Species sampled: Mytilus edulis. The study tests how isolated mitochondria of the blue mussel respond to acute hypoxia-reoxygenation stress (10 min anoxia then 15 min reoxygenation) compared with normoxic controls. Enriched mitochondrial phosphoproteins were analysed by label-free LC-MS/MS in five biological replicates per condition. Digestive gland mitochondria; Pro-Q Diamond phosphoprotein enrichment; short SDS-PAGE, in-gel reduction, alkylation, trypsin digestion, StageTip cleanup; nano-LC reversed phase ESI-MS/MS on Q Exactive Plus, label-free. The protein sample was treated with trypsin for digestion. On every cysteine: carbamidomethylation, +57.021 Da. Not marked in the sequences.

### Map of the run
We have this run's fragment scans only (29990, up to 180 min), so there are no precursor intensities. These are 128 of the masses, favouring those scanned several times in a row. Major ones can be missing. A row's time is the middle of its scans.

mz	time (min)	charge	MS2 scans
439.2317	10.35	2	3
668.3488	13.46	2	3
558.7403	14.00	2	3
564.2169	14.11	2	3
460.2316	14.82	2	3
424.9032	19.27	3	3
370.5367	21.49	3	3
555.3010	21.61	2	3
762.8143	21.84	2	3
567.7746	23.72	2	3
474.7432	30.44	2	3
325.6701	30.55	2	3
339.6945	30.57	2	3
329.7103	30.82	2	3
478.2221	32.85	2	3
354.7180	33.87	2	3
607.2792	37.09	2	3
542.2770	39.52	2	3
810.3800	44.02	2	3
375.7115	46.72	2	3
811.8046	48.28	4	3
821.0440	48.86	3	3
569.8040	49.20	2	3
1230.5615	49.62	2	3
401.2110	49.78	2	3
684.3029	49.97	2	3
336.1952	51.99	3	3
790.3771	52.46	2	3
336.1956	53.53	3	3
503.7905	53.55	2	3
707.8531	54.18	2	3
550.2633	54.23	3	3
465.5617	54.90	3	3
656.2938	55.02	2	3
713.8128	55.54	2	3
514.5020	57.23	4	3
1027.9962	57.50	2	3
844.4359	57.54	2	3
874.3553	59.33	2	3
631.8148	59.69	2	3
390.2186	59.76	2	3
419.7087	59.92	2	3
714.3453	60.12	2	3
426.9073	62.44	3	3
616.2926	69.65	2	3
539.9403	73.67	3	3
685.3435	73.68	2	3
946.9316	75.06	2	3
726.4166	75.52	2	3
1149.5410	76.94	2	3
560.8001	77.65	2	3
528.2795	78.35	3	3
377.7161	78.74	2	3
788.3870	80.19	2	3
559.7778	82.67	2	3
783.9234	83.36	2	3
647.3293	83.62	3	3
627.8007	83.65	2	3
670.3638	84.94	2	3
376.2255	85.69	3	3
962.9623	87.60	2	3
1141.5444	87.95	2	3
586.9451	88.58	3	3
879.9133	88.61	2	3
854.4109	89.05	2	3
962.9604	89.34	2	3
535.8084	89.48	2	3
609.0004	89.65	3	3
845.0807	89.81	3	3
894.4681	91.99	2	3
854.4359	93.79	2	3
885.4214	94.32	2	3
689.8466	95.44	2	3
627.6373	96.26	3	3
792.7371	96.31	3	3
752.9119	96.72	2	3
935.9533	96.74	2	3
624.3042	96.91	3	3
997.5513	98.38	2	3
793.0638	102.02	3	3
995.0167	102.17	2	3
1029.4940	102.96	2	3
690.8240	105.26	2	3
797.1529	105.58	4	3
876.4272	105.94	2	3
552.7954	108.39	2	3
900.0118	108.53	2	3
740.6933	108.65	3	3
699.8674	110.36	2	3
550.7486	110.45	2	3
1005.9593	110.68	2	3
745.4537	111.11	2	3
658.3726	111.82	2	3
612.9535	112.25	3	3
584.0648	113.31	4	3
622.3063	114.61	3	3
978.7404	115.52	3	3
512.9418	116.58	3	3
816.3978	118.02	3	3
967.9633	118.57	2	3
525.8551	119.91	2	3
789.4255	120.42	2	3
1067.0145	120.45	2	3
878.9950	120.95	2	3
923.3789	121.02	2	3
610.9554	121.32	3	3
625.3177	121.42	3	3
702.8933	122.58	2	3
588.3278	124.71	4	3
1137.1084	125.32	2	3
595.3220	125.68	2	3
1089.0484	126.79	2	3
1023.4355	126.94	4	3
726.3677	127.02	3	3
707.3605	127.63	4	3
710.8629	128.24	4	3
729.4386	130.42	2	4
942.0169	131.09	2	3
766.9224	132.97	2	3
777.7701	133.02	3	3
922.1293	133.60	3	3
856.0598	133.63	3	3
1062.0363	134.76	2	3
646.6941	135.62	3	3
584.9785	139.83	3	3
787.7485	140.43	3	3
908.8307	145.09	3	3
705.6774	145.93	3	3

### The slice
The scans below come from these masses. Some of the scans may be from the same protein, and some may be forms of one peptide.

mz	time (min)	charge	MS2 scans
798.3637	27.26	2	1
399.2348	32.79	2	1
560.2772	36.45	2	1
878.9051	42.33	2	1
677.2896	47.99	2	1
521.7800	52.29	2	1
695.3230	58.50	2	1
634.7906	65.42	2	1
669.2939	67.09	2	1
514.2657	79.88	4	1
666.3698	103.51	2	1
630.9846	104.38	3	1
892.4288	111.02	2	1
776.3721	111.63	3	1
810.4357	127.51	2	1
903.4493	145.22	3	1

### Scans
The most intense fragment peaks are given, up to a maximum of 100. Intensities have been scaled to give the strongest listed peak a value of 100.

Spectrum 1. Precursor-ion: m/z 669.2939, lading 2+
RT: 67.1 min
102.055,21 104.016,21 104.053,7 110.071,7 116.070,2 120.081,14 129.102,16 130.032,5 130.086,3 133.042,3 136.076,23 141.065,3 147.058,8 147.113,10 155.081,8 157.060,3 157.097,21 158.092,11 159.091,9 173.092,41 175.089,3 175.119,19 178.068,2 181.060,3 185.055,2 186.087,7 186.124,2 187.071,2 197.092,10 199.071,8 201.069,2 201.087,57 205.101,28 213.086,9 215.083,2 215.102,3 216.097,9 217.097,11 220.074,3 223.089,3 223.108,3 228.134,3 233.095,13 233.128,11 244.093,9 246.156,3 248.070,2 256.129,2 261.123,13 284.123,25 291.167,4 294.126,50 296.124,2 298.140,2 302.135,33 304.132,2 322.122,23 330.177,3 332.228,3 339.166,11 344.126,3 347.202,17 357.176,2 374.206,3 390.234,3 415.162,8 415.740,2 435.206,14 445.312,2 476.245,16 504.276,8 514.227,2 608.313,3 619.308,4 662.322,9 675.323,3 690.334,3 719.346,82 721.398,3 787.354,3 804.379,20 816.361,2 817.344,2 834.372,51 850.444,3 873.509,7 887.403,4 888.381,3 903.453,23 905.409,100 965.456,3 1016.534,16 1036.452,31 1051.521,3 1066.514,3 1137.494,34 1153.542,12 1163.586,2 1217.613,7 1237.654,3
Marked peaks:
175.119 → y1
246.156 → y2
347.202 → y3
476.245 → y4
662.322 → y5
719.346 → y6
834.372 → y7
905.409 → y8
1036.452 → y9
1137.494 → y10
201.087 → b2
302.135 → b3
158.092 → y1-NH3
330.177 → y3-NH3
816.361 → y7-H2O
817.344 → y7-NH3
887.403 → y8-H2O
888.381 → y8-NH3
284.123 → b3-H2O
415.162 → b4-H2O
173.092 → a2
187.071 → internal AD
205.101 → internal TM-CO
215.083 → internal TM-H2O
233.095 → internal TM
244.093 → internal ADG
304.132 → internal TMA
102.055 → imm(E)
104.053 → imm(M)
159.091 → imm(W)
Proposed peptide: AETMADGWETAR (99%)
Source protein: Allantoate amidinohydrolase (MEDL_66158, A0A8S3VM00)

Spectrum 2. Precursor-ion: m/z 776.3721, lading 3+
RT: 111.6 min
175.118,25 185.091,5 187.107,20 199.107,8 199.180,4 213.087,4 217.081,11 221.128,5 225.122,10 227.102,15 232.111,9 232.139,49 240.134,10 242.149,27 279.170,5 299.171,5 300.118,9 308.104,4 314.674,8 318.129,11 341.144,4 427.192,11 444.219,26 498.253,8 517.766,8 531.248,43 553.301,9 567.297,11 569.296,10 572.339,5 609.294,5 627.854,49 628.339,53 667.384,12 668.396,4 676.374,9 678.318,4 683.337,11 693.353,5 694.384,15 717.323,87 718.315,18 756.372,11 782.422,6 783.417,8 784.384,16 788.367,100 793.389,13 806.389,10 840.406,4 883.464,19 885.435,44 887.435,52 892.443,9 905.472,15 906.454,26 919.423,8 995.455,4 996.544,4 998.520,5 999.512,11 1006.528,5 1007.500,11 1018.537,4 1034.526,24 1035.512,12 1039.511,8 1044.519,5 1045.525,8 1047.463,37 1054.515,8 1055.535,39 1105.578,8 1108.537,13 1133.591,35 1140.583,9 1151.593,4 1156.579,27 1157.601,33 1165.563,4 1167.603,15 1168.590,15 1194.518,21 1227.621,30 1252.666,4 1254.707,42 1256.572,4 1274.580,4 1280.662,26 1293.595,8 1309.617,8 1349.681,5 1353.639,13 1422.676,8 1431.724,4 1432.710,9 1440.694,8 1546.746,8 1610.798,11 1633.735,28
Marked peaks:
175.118 → y1
232.139 → y2
444.219 → y4
531.248 → y5
717.323 → y6
788.367 → y7
887.435 → y8
1047.463 → y9
1194.518 → y10
1293.595 → y11
1633.735 → y14
242.149 → b2
694.384 → b6
906.454 → b8
1034.526 → b9
517.766 → b9++
1133.591 → b10
567.297 → b10++
1280.662 → b11
1440.694 → b12
1610.798 → b14
427.192 → y4-NH3
225.122 → b2-NH3
676.374 → b6-H2O
1422.676 → b12-H2O
1006.528 → a9
1252.666 → a11
185.091 → internal SP
213.087 → internal PD
300.118 → internal SPD
308.104 → internal FC
341.144 → internal PDQ
Proposed peptide: LQLTTHPDQVFCVAWSPDGR (90%)
Source protein: Coronin (MEDL_4686, A0A8S3Q202)

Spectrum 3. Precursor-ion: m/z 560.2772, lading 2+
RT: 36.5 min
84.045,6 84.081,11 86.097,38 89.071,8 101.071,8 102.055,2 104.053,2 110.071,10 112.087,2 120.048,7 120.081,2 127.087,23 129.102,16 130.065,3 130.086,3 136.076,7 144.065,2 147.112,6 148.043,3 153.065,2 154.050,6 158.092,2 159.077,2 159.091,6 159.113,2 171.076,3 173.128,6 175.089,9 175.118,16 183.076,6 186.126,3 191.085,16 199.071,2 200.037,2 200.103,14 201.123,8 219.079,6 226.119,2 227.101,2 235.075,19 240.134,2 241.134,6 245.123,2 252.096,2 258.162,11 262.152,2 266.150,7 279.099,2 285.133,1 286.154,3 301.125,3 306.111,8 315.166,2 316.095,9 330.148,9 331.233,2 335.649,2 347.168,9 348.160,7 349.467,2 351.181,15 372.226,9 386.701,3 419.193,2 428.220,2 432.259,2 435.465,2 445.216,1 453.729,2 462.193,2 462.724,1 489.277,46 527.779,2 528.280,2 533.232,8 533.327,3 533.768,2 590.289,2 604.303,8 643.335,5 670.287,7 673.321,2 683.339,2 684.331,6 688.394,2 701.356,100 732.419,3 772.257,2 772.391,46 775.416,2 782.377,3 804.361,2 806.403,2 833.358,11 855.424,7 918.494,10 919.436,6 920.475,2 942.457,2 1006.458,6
Marked peaks:
175.118 → y1
262.152 → y2
432.259 → y4
489.277 → y5
604.303 → y6
701.356 → y7
351.181 → y7++
772.391 → y8
386.701 → y8++
919.436 → y9
1006.458 → y10
201.123 → b2
348.160 → b3
419.193 → b4
158.092 → y1-NH3
245.123 → y2-NH3
683.339 → y7-H2O
684.331 → y7-NH3
855.424 → y9-CH4SO
942.457 → y10-CH4SO
330.148 → b3-H2O
670.287 → b7-H2O
173.128 → a2
528.280 → parent-CH4SO++
191.085 → internal M(+15.99)A-CO
219.079 → internal M(+15.99)A
235.075 → internal SM(+15.99)
306.111 → internal SM(+15.99)A
315.166 → internal GGIS
86.097 → imm(L/I)
104.053 → imm(M)
112.087 → imm(R-NH3)
Proposed peptide: LSM(+15.99)APDGGISR (99%)
Source protein: Allantoate amidinohydrolase (MEDL_66158, A0A8S3VM00)

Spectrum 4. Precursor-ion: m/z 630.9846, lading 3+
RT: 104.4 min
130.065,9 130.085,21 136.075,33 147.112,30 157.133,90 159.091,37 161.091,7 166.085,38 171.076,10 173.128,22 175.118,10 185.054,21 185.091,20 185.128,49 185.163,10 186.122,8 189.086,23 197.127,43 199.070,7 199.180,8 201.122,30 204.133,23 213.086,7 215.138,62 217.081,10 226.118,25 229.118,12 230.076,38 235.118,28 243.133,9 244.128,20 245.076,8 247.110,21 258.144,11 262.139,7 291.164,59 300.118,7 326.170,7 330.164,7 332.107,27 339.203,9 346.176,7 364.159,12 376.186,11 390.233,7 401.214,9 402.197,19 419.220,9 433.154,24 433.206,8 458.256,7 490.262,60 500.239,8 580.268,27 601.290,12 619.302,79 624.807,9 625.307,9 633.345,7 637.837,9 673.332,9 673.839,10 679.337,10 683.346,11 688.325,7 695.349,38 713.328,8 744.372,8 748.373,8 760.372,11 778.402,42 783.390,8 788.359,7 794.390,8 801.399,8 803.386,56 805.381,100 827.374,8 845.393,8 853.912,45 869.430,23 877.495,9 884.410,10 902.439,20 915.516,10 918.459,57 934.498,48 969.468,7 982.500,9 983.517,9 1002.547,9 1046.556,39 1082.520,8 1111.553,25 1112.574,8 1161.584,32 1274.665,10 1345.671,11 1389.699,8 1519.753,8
Marked peaks:
147.112 → y1
204.133 → y2
291.164 → y3
419.220 → y4
490.262 → y5
619.302 → y6
805.381 → y7
918.459 → y8
1046.556 → y9
1161.584 → y10
1274.665 → y11
637.837 → y11++
1389.699 → y12
695.349 → y12++
803.386 → y14++
853.912 → y15++
185.128 → b2
130.085 → y1-NH3
186.122 → y2-H2O
401.214 → y4-H2O
402.197 → y4-NH3
601.290 → y6-H2O
788.359 → y7-NH3
827.374 → b8-H2O
157.133 → a2
625.307 → parent-NH3+++
161.091 → internal TS-CO
171.076 → internal TS-H2O
189.086 → internal TS
197.127 → internal LT-H2O
199.070 → internal SE-H2O
201.122 → internal DL-CO
215.138 → internal LT
217.081 → internal SE
229.118 → internal DL
244.128 → internal DK
245.076 → internal ED
332.107 → internal SED
433.154 → internal TSED
159.091 → imm(W)
Proposed peptide: ALTSEDLDKLWEAQSGK (99%)
Source protein: ubiquitinyl hydrolase 1 (MEDL_16829, A0A8S3R4V8)
Another precursor seems to contribute: DNVGVVVFGNDK (2+), giving b2 230.076, y2 262.139, y5 580.268, y6 679.337, y7 778.402, y9 934.498

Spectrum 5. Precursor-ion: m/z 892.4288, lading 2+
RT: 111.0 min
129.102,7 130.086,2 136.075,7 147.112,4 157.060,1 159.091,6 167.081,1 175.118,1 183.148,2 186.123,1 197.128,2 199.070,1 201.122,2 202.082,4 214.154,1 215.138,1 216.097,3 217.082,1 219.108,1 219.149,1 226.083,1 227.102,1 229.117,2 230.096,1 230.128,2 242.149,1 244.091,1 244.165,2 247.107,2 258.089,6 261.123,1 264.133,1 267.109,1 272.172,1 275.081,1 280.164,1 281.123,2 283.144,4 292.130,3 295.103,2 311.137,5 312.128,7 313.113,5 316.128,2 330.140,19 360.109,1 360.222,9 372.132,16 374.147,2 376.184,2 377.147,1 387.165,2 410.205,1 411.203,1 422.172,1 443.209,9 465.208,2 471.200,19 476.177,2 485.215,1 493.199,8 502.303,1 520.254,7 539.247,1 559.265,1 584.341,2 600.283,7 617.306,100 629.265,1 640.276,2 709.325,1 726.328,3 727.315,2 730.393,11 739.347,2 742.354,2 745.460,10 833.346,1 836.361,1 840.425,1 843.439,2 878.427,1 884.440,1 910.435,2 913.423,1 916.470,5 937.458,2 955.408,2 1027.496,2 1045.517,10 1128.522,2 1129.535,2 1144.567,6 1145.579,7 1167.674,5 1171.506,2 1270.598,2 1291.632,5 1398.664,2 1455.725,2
Marked peaks:
147.112 → y1
360.222 → y3
520.254 → y4
617.306 → y5
730.393 → y6
916.470 → y7
1045.517 → y8
1144.567 → y9
1291.632 → y10
202.082 → b2
330.140 → b3
493.199 → b4
640.276 → b5
739.347 → b6
129.102 → y1-H2O
130.086 → y1-NH3
600.283 → y5-NH3
1027.496 → y8-H2O
312.128 → b3-H2O
313.113 → b3-NH3
476.177 → b4-NH3
465.208 → a4
201.122 → internal VE-CO
216.097 → internal SQ
229.117 → internal VE
230.096 → internal PC-CO
258.089 → internal PC
264.133 → internal QY-CO
275.081 → internal CN
283.144 → internal YF-CO
292.130 → internal QY
311.137 → internal YF
316.128 → internal EW
372.132 → internal PCN
374.147 → internal CNV
376.184 → internal FVE
410.205 → internal YFV
471.200 → internal PCNV
485.215 → internal IPCN
539.247 → internal YFVE
136.075 → imm(Y)
159.091 → imm(W)
1145.579 → y9 iso1
Proposed peptide: NSQYFVEWIPCNVK (99%)
Source protein: Tubulin beta chain (MEDL_33024, A0A8S3SMX0)

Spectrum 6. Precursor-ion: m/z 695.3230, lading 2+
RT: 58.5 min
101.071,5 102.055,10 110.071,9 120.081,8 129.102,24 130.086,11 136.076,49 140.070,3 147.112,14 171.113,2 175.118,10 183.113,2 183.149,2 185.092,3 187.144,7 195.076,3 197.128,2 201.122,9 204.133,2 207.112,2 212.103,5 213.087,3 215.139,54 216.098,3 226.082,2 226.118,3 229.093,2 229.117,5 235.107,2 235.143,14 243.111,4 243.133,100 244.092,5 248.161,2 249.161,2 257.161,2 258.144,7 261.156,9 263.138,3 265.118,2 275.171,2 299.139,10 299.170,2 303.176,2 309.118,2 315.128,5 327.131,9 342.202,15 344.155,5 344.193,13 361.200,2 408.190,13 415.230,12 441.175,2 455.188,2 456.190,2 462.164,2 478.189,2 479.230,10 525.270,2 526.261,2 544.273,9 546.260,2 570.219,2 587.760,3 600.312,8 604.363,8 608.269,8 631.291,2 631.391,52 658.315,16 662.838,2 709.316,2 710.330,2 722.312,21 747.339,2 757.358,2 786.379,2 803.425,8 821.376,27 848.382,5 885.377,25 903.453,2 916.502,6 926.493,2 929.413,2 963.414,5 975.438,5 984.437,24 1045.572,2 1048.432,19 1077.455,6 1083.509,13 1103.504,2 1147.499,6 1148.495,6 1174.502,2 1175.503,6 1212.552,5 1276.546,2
Marked peaks:
147.112 → y1
204.133 → y2
261.156 → y3
408.190 → y4
479.230 → y5
608.269 → y6
722.312 → y7
885.377 → y8
1048.432 → y9
1147.499 → y10
1276.546 → y11
243.133 → b2
342.202 → b3
129.102 → y1-H2O
130.086 → y1-NH3
344.193 → y4-CH4SO
415.230 → y5-CH4SO
544.273 → y6-CH4SO
658.315 → y7-CH4SO
821.376 → y8-CH4SO
984.437 → y9-CH4SO
1083.509 → y10-CH4SO
1212.552 → y11-CH4SO
215.139 → a2
201.122 → internal EV-CO
216.098 → internal NE-CO
226.082 → internal NE-H2O
229.117 → internal EV
235.143 → internal VY-CO
244.092 → internal NE
263.138 → internal VY
299.139 → internal YY-CO
315.128 → internal NEA
327.131 → internal YY
441.175 → internal YYN
462.164 → internal NEAM(+15.99)
478.189 → internal YNEA
570.219 → internal YYNE
102.055 → imm(E)
136.076 → imm(Y)
1148.495 → y10 iso1
Proposed peptide: IEVYYNEAM(+15.99)GGK (99%)
Source protein: Tubulin beta chain (MEDL_33024, A0A8S3SMX0)

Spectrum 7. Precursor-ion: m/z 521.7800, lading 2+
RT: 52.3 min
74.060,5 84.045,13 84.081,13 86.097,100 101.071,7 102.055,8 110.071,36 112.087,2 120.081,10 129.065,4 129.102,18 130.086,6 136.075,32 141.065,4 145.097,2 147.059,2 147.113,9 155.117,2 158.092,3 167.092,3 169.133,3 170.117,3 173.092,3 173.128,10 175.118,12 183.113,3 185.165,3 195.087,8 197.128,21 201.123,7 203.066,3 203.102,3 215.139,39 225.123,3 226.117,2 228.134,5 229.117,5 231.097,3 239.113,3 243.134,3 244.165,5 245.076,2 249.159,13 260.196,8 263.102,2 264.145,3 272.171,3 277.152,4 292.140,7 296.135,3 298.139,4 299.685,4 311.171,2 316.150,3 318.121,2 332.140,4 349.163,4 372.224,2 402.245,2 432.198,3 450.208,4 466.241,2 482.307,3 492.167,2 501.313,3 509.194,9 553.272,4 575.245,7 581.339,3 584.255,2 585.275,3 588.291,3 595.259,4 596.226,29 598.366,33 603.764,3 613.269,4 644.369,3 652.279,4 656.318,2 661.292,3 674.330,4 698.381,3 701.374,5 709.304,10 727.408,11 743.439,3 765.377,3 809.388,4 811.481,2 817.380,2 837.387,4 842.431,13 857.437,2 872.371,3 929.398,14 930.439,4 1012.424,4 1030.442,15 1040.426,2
Marked peaks:
175.118 → y1
402.245 → y3
501.313 → y4
598.366 → y5
299.685 → y5++
727.408 → y6
842.431 → y7
201.123 → b2
316.150 → b3
158.092 → y1-NH3
581.339 → y5-NH3
183.113 → b2-H2O
298.139 → b3-H2O
173.128 → a2
311.171 → internal PVN
84.045 → imm(E-H2O)
86.097 → imm(L/I)
102.055 → imm(E)
112.087 → imm(R-NH3)
Proposed peptide: LSDEPVNLR (99%)
Source protein: ubiquitinyl hydrolase 1 (MEDL_16829, A0A8S3R4V8)

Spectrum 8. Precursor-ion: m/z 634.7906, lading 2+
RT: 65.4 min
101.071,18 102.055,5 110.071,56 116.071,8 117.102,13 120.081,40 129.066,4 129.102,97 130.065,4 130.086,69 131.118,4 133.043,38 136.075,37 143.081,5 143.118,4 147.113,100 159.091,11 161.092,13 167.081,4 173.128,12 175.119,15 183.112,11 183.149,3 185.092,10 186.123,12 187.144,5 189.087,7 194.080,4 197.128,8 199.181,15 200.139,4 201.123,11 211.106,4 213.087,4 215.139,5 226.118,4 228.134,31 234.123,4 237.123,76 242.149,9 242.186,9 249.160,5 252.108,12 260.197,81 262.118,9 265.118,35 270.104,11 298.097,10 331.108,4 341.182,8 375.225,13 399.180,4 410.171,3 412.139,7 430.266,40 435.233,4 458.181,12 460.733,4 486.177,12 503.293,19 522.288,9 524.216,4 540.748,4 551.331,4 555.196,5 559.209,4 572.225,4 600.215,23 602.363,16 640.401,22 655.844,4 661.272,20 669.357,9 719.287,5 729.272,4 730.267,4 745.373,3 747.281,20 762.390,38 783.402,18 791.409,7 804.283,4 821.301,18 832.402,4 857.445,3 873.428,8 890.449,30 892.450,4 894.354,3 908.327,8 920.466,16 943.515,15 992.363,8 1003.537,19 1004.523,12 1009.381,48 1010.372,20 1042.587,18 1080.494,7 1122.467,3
Marked peaks:
147.113 → y1
260.197 → y2
375.225 → y3
522.288 → y4
669.357 → y5
783.402 → y6
920.466 → y7
460.733 → y7++
1080.494 → y8
540.748 → y8++
189.087 → b2
486.177 → b4
600.215 → b5
747.281 → b6
894.354 → b7
1009.381 → b8
1122.467 → b9
129.102 → y1-H2O
130.086 → y1-NH3
242.186 → y2-H2O
331.108 → b3-H2O
729.272 → b6-H2O
730.267 → b6-NH3
992.363 → b8-NH3
161.092 → a2
458.181 → a4
572.225 → a5
719.287 → a6
399.180 → internal HNF
410.171 → internal FFD
412.139 → internal CHN
524.216 → internal NFFD
559.209 → internal CHNF
110.071 → imm(H)
120.081 → imm(F)
133.043 → imm(C(cam))
Proposed peptide: TSCHNFFDIK (99%)
Source protein: Allantoate amidinohydrolase (MEDL_66158, A0A8S3VM00)

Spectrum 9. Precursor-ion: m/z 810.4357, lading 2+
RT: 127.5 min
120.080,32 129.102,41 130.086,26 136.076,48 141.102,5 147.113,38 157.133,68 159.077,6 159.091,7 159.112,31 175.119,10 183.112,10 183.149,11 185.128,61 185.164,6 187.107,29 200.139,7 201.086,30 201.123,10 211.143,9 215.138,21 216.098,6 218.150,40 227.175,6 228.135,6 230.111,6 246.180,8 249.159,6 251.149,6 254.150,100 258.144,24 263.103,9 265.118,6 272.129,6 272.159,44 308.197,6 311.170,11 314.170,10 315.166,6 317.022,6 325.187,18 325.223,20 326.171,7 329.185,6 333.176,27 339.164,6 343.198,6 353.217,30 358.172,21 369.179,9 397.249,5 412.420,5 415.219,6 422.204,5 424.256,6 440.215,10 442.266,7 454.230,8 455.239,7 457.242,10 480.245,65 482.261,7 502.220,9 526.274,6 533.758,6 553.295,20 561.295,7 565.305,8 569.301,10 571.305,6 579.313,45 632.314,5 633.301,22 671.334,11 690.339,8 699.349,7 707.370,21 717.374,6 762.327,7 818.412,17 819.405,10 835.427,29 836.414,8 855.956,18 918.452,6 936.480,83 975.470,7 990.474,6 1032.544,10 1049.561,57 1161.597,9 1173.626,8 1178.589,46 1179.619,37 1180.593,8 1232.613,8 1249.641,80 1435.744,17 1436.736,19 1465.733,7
Marked peaks:
147.113 → y1
218.150 → y2
333.176 → y3
480.245 → y4
579.313 → y5
707.370 → y6
835.427 → y7
936.480 → y8
1049.561 → y9
1249.641 → y11
1435.744 → y13
185.128 → b2
272.159 → b3
442.266 → b5
571.305 → b6
129.102 → y1-H2O
130.086 → y1-NH3
200.139 → y2-H2O
201.123 → y2-NH3
315.166 → y3-H2O
561.295 → y5-H2O
690.339 → y6-NH3
818.412 → y7-NH3
1032.544 → y9-NH3
1232.613 → y11-NH3
254.150 → b3-H2O
353.217 → b4-H2O
424.256 → b5-H2O
553.295 → b6-H2O
157.133 → a2
159.112 → internal SV-CO
187.107 → internal SV
201.086 → internal AE
215.138 → internal LT
228.135 → internal QV
230.111 → internal TQ
258.144 → internal SVA
263.103 → internal FD
314.170 → internal AEL
325.187 → internal LTQ-H2O
343.198 → internal LTQ
358.172 → internal TQQ
415.219 → internal AELT
457.242 → internal TQQV
120.080 → imm(F)
1436.736 → y13 iso1
Proposed peptide: ALSVAELTQQVFDAK (99%)
Source protein: Tubulin beta chain (MEDL_33024, A0A8S3SMX0)

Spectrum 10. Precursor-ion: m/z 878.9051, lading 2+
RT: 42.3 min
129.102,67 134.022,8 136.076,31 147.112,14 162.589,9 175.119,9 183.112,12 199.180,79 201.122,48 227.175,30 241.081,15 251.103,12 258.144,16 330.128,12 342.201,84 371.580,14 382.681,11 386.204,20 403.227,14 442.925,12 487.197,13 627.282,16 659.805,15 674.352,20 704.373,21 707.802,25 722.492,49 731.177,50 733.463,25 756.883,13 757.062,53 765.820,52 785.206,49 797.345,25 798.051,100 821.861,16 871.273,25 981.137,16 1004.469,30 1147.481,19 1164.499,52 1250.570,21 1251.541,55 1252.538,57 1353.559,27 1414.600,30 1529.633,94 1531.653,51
Marked peaks:
147.112 → y1
403.227 → y3
674.352 → y5
1004.469 → y8
1164.499 → y9
1251.541 → y10
1414.600 → y11
707.802 → y11++
1529.633 → y12
821.861 → y13++
227.175 → b2
342.201 → b3
1353.559 → b11
129.102 → y1-H2O
258.144 → y2-NH3
386.204 → y3-NH3
1147.481 → y9-NH3
199.180 → a2
251.103 → internal YS
136.076 → imm(Y)
1252.538 → y10 iso1
Proposed peptide: ILDYSCSQDRDQQK isolated at M+1 (99%)
Source protein: ubiquitinyl hydrolase 1 (MEDL_16829, A0A8S3R4V8)

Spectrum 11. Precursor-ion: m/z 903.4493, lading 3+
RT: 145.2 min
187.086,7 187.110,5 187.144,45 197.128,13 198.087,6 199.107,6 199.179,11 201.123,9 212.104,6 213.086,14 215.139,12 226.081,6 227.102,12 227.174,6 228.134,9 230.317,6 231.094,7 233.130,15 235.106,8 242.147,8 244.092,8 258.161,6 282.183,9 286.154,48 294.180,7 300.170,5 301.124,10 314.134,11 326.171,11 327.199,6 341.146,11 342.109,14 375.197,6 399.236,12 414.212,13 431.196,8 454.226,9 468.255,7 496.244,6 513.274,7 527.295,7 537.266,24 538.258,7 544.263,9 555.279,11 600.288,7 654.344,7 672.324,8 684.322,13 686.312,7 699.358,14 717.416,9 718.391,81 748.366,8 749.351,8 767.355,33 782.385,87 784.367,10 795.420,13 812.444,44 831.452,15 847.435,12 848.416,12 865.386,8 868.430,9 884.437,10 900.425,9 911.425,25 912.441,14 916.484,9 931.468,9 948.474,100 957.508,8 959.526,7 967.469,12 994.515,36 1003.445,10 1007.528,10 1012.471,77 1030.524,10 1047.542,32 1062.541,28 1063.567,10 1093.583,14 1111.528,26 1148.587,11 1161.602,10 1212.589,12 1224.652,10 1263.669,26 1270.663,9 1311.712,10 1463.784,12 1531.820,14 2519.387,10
Marked peaks:
782.385 → y6
911.425 → y7
1012.471 → y8
1212.589 → y10
286.154 → b2
399.236 → b3
699.358 → b5
812.444 → b6
948.474 → y8-CH4SO
1047.542 → y9-CH4SO
1148.587 → y10-CH4SO
795.420 → b6-NH3
258.161 → a2
226.081 → internal EGG-H2O
228.134 → internal GGL
244.092 → internal EGG
314.134 → internal EPS
341.146 → internal PEGG
414.212 → internal IWN
454.226 → internal NIPE
527.295 → internal IWNI
555.279 → internal PEGGLT
600.288 → internal WIWN
Proposed peptide: VWIWNIPEGGLTETVTEPSM(+15.99)YLR isolated at M+1 (90%)
Source protein: Coronin (MEDL_4686, A0A8S3Q202)

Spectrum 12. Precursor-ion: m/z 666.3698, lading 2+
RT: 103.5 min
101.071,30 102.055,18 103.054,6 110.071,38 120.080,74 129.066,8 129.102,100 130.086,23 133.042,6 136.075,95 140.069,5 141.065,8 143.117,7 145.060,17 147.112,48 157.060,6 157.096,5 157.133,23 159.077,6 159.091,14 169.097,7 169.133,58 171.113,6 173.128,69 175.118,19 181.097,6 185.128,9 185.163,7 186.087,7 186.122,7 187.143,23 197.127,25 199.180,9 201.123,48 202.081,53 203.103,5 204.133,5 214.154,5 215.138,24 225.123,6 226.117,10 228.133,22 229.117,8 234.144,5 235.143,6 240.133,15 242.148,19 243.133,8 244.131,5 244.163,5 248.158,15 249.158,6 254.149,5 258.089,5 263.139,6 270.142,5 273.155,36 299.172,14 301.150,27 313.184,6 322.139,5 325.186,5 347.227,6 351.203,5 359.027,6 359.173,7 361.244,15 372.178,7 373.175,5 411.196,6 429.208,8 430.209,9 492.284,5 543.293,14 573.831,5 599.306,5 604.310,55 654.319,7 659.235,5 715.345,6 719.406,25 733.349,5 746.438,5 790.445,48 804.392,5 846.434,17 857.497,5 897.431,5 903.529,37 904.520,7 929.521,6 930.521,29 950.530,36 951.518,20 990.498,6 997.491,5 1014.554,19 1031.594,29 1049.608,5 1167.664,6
Marked peaks:
147.112 → y1
248.158 → y2
361.244 → y3
492.284 → y4
719.406 → y6
790.445 → y7
903.529 → y8
1031.594 → y9
145.060 → b2
202.081 → b3
301.150 → b4
429.208 → b5
129.102 → y1-H2O
130.086 → y1-NH3
351.203 → y6-H2O++
1014.554 → y9-NH3
411.196 → b5-H2O
273.155 → a4
299.172 → internal ALN
313.184 → internal QLA
359.173 → internal LNM
430.209 → internal ALNM
101.071 → imm(Q)
Proposed peptide: SGGVQLALNMLTK (99%)
Source protein: ubiquitinyl hydrolase 1 (MEDL_16829, A0A8S3R4V8)

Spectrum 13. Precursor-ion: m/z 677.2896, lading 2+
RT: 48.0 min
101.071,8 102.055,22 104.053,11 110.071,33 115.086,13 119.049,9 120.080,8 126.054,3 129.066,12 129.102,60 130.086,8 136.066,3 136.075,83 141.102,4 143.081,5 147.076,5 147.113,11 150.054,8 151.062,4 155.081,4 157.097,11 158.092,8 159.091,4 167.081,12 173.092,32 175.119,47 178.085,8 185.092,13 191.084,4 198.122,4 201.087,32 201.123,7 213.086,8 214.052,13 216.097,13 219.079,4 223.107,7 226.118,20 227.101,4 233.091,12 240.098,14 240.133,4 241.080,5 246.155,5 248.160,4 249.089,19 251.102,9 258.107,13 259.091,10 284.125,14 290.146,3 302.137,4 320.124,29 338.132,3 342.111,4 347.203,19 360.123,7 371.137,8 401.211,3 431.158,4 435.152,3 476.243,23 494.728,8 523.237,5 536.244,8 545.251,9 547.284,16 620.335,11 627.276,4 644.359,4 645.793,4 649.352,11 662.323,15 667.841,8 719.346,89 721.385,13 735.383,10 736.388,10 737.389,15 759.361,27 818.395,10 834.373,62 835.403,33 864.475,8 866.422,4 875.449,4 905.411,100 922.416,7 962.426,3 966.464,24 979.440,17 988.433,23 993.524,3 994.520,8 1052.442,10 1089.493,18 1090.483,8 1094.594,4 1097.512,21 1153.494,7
Against scan 1, this peptide measures about 15.99 Da heavier. Shared peaks include that scan's y1, y2, y3, y4, y5, y6, y7 and y8. Shifted by that mass: scan 1's y9 to 1052.442, y10 to 1153.494.
Marked peaks:
175.119 → y1
246.155 → y2
347.203 → y3
476.243 → y4
662.323 → y5
719.346 → y6
834.373 → y7
905.411 → y8
1052.442 → y9
1153.494 → y10
201.087 → b2
302.137 → b3
158.092 → y1-NH3
1089.493 → y10-CH4SO
284.125 → b3-H2O
431.158 → b4-H2O
173.092 → a2
320.124 → internal TM(+15.99)A
435.152 → internal TM(+15.99)AD
102.055 → imm(E)
104.053 → imm(M)
159.091 → imm(W)
Proposed peptide: AETM(+15.99)ADGWETAR (99%)
Source protein: Allantoate amidinohydrolase (MEDL_66158, A0A8S3VM00)
Another precursor seems to contribute: EQMMNTSTGSLR (2+), giving b2 258.107, y6 620.335, y7 721.385, y9 966.464, y10 1097.512

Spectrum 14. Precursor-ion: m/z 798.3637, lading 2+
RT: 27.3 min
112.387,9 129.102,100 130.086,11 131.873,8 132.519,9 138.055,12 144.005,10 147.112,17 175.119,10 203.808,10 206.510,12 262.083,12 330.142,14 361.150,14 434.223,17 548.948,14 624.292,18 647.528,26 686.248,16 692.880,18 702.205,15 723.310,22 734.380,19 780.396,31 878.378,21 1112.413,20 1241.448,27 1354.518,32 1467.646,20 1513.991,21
Marked peaks:
147.112 → y1
434.223 → y4
723.310 → y7
1112.413 → y10
1241.448 → y11
1354.518 → y12
1467.646 → y13
129.102 → y1-H2O
130.086 → y1-NH3
Proposed peptide: KLIEDCNSSDDTAK (99%)
Source protein: ubiquitinyl hydrolase 1 (MEDL_16829, A0A8S3R4V8)

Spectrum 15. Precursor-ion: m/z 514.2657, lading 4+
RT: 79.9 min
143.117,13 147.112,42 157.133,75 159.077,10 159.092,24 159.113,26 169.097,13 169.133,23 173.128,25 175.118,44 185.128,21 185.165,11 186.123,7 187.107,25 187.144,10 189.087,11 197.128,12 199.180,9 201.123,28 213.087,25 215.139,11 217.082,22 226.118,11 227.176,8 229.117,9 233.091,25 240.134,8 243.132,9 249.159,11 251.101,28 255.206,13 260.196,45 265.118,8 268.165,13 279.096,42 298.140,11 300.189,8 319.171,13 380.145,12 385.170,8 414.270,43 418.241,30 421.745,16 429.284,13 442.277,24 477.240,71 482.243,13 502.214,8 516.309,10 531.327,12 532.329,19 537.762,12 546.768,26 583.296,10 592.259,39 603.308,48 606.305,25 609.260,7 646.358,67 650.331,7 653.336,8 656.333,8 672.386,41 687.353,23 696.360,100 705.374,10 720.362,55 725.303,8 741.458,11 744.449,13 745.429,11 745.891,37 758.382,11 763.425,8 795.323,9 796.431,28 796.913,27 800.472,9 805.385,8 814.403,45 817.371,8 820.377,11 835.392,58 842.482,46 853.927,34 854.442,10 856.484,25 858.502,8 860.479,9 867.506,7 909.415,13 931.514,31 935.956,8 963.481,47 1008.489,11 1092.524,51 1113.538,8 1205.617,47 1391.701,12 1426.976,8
Marked peaks:
175.118 → y1
477.240 → y4
592.259 → y5
720.362 → y6
835.392 → y7
963.481 → y8
482.243 → y8++
1092.524 → y9
546.768 → y9++
1205.617 → y10
603.308 → y10++
1391.701 → y12
696.360 → y12++
745.891 → y13++
853.927 → y15++
185.128 → b2
817.371 → y7-H2O
537.762 → y9-H2O++
687.353 → y12-H2O++
157.133 → a2
300.189 → internal SVL
380.145 → internal YDT
Proposed peptide: ALYDTVSVLEKDKDSTNR (99%)
Source protein: ubiquitinyl hydrolase 1 (MEDL_16829, A0A8S3R4V8)

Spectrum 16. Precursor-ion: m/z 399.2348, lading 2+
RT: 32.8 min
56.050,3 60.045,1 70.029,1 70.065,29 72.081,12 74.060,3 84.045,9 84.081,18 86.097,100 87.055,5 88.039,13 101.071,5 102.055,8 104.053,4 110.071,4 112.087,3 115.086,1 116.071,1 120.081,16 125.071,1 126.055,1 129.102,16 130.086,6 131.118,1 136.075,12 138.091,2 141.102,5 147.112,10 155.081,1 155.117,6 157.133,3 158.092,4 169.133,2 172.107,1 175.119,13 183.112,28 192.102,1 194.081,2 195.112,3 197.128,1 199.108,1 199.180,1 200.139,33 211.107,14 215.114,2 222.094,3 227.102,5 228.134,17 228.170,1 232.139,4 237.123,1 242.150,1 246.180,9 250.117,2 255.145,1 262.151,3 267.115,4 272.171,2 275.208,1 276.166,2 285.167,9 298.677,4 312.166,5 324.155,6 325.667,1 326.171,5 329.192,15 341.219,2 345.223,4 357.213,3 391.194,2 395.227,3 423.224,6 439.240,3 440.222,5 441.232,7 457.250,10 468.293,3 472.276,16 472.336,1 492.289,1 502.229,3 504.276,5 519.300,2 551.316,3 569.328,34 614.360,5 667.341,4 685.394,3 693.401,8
Marked peaks:
175.119 → y1
232.139 → y2
329.192 → y3
457.250 → y4
228.134 → b2
341.219 → b3
158.092 → y1-NH3
215.114 → y2-NH3
312.166 → y3-NH3
439.240 → y4-H2O
440.222 → y4-NH3
211.107 → b2-NH3
87.055 → a1
200.139 → a2
155.081 → internal PG
242.150 → internal IQ
70.065 → imm(P)
84.045 → imm(Q-NH3)
86.097 → imm(L/I)
101.071 → imm(Q)
112.087 → imm(R-NH3)
Proposed peptide: NLIQPGR (90%)
Source protein: Allantoate amidinohydrolase (MEDL_66158, A0A8S3VM00)

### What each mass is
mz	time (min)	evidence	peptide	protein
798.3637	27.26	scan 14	KLIEDCNSSDDTAK	ubiquitinyl hydrolase 1 (A0A8S3R4V8)
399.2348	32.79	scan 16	NLIQPGR	Allantoate amidinohydrolase (A0A8S3VM00)
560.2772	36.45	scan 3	LSM(+15.99)APDGGISR	Allantoate amidinohydrolase (A0A8S3VM00)
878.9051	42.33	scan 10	ILDYSCSQDRDQQK isolated at M+1	ubiquitinyl hydrolase 1 (A0A8S3R4V8)
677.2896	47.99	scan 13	AETM(+15.99)ADGWETAR	Allantoate amidinohydrolase (A0A8S3VM00)
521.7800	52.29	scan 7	LSDEPVNLR	ubiquitinyl hydrolase 1 (A0A8S3R4V8)
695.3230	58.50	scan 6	IEVYYNEAM(+15.99)GGK	Tubulin beta chain (A0A8S3SMX0)
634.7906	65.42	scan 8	TSCHNFFDIK	Allantoate amidinohydrolase (A0A8S3VM00)
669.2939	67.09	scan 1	AETMADGWETAR	Allantoate amidinohydrolase (A0A8S3VM00)
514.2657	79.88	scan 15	ALYDTVSVLEKDKDSTNR	ubiquitinyl hydrolase 1 (A0A8S3R4V8)
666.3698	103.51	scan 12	SGGVQLALNMLTK	ubiquitinyl hydrolase 1 (A0A8S3R4V8)
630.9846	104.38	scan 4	ALTSEDLDKLWEAQSGK	ubiquitinyl hydrolase 1 (A0A8S3R4V8)
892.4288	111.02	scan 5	NSQYFVEWIPCNVK	Tubulin beta chain (A0A8S3SMX0)
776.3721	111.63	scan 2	LQLTTHPDQVFCVAWSPDGR	Coronin (A0A8S3Q202)
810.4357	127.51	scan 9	ALSVAELTQQVFDAK	Tubulin beta chain (A0A8S3SMX0)
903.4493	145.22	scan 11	VWIWNIPEGGLTETVTEPSM(+15.99)YLR isolated at M+1	Coronin (A0A8S3Q202)

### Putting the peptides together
- Scans 1, 3, 8, 13 and 16: 4 peptides of Allantoate amidinohydrolase (MEDL_66158, A0A8S3VM00). These scans cover residues 163-172, 236-254 and 363-373 of its 388 residues.
- Scans 2 and 11: 2 peptides of Coronin (MEDL_4686, A0A8S3Q202). These scans cover residues 516-538 and 578-597 of its 861 residues.
- Scans 4, 7, 10, 12, 14 and 15: 6 peptides of ubiquitinyl hydrolase 1 (MEDL_16829, A0A8S3R4V8). These scans cover residues 429-445, 539-552, 830-847, 1119-1131, 1659-1667 and 2270-2283 of its 2565 residues.
- Scans 5, 6 and 9: 3 peptides of Tubulin beta chain (MEDL_33024, A0A8S3SMX0). These scans cover residues 47-58, 283-297 and 337-350 of its 451 residues.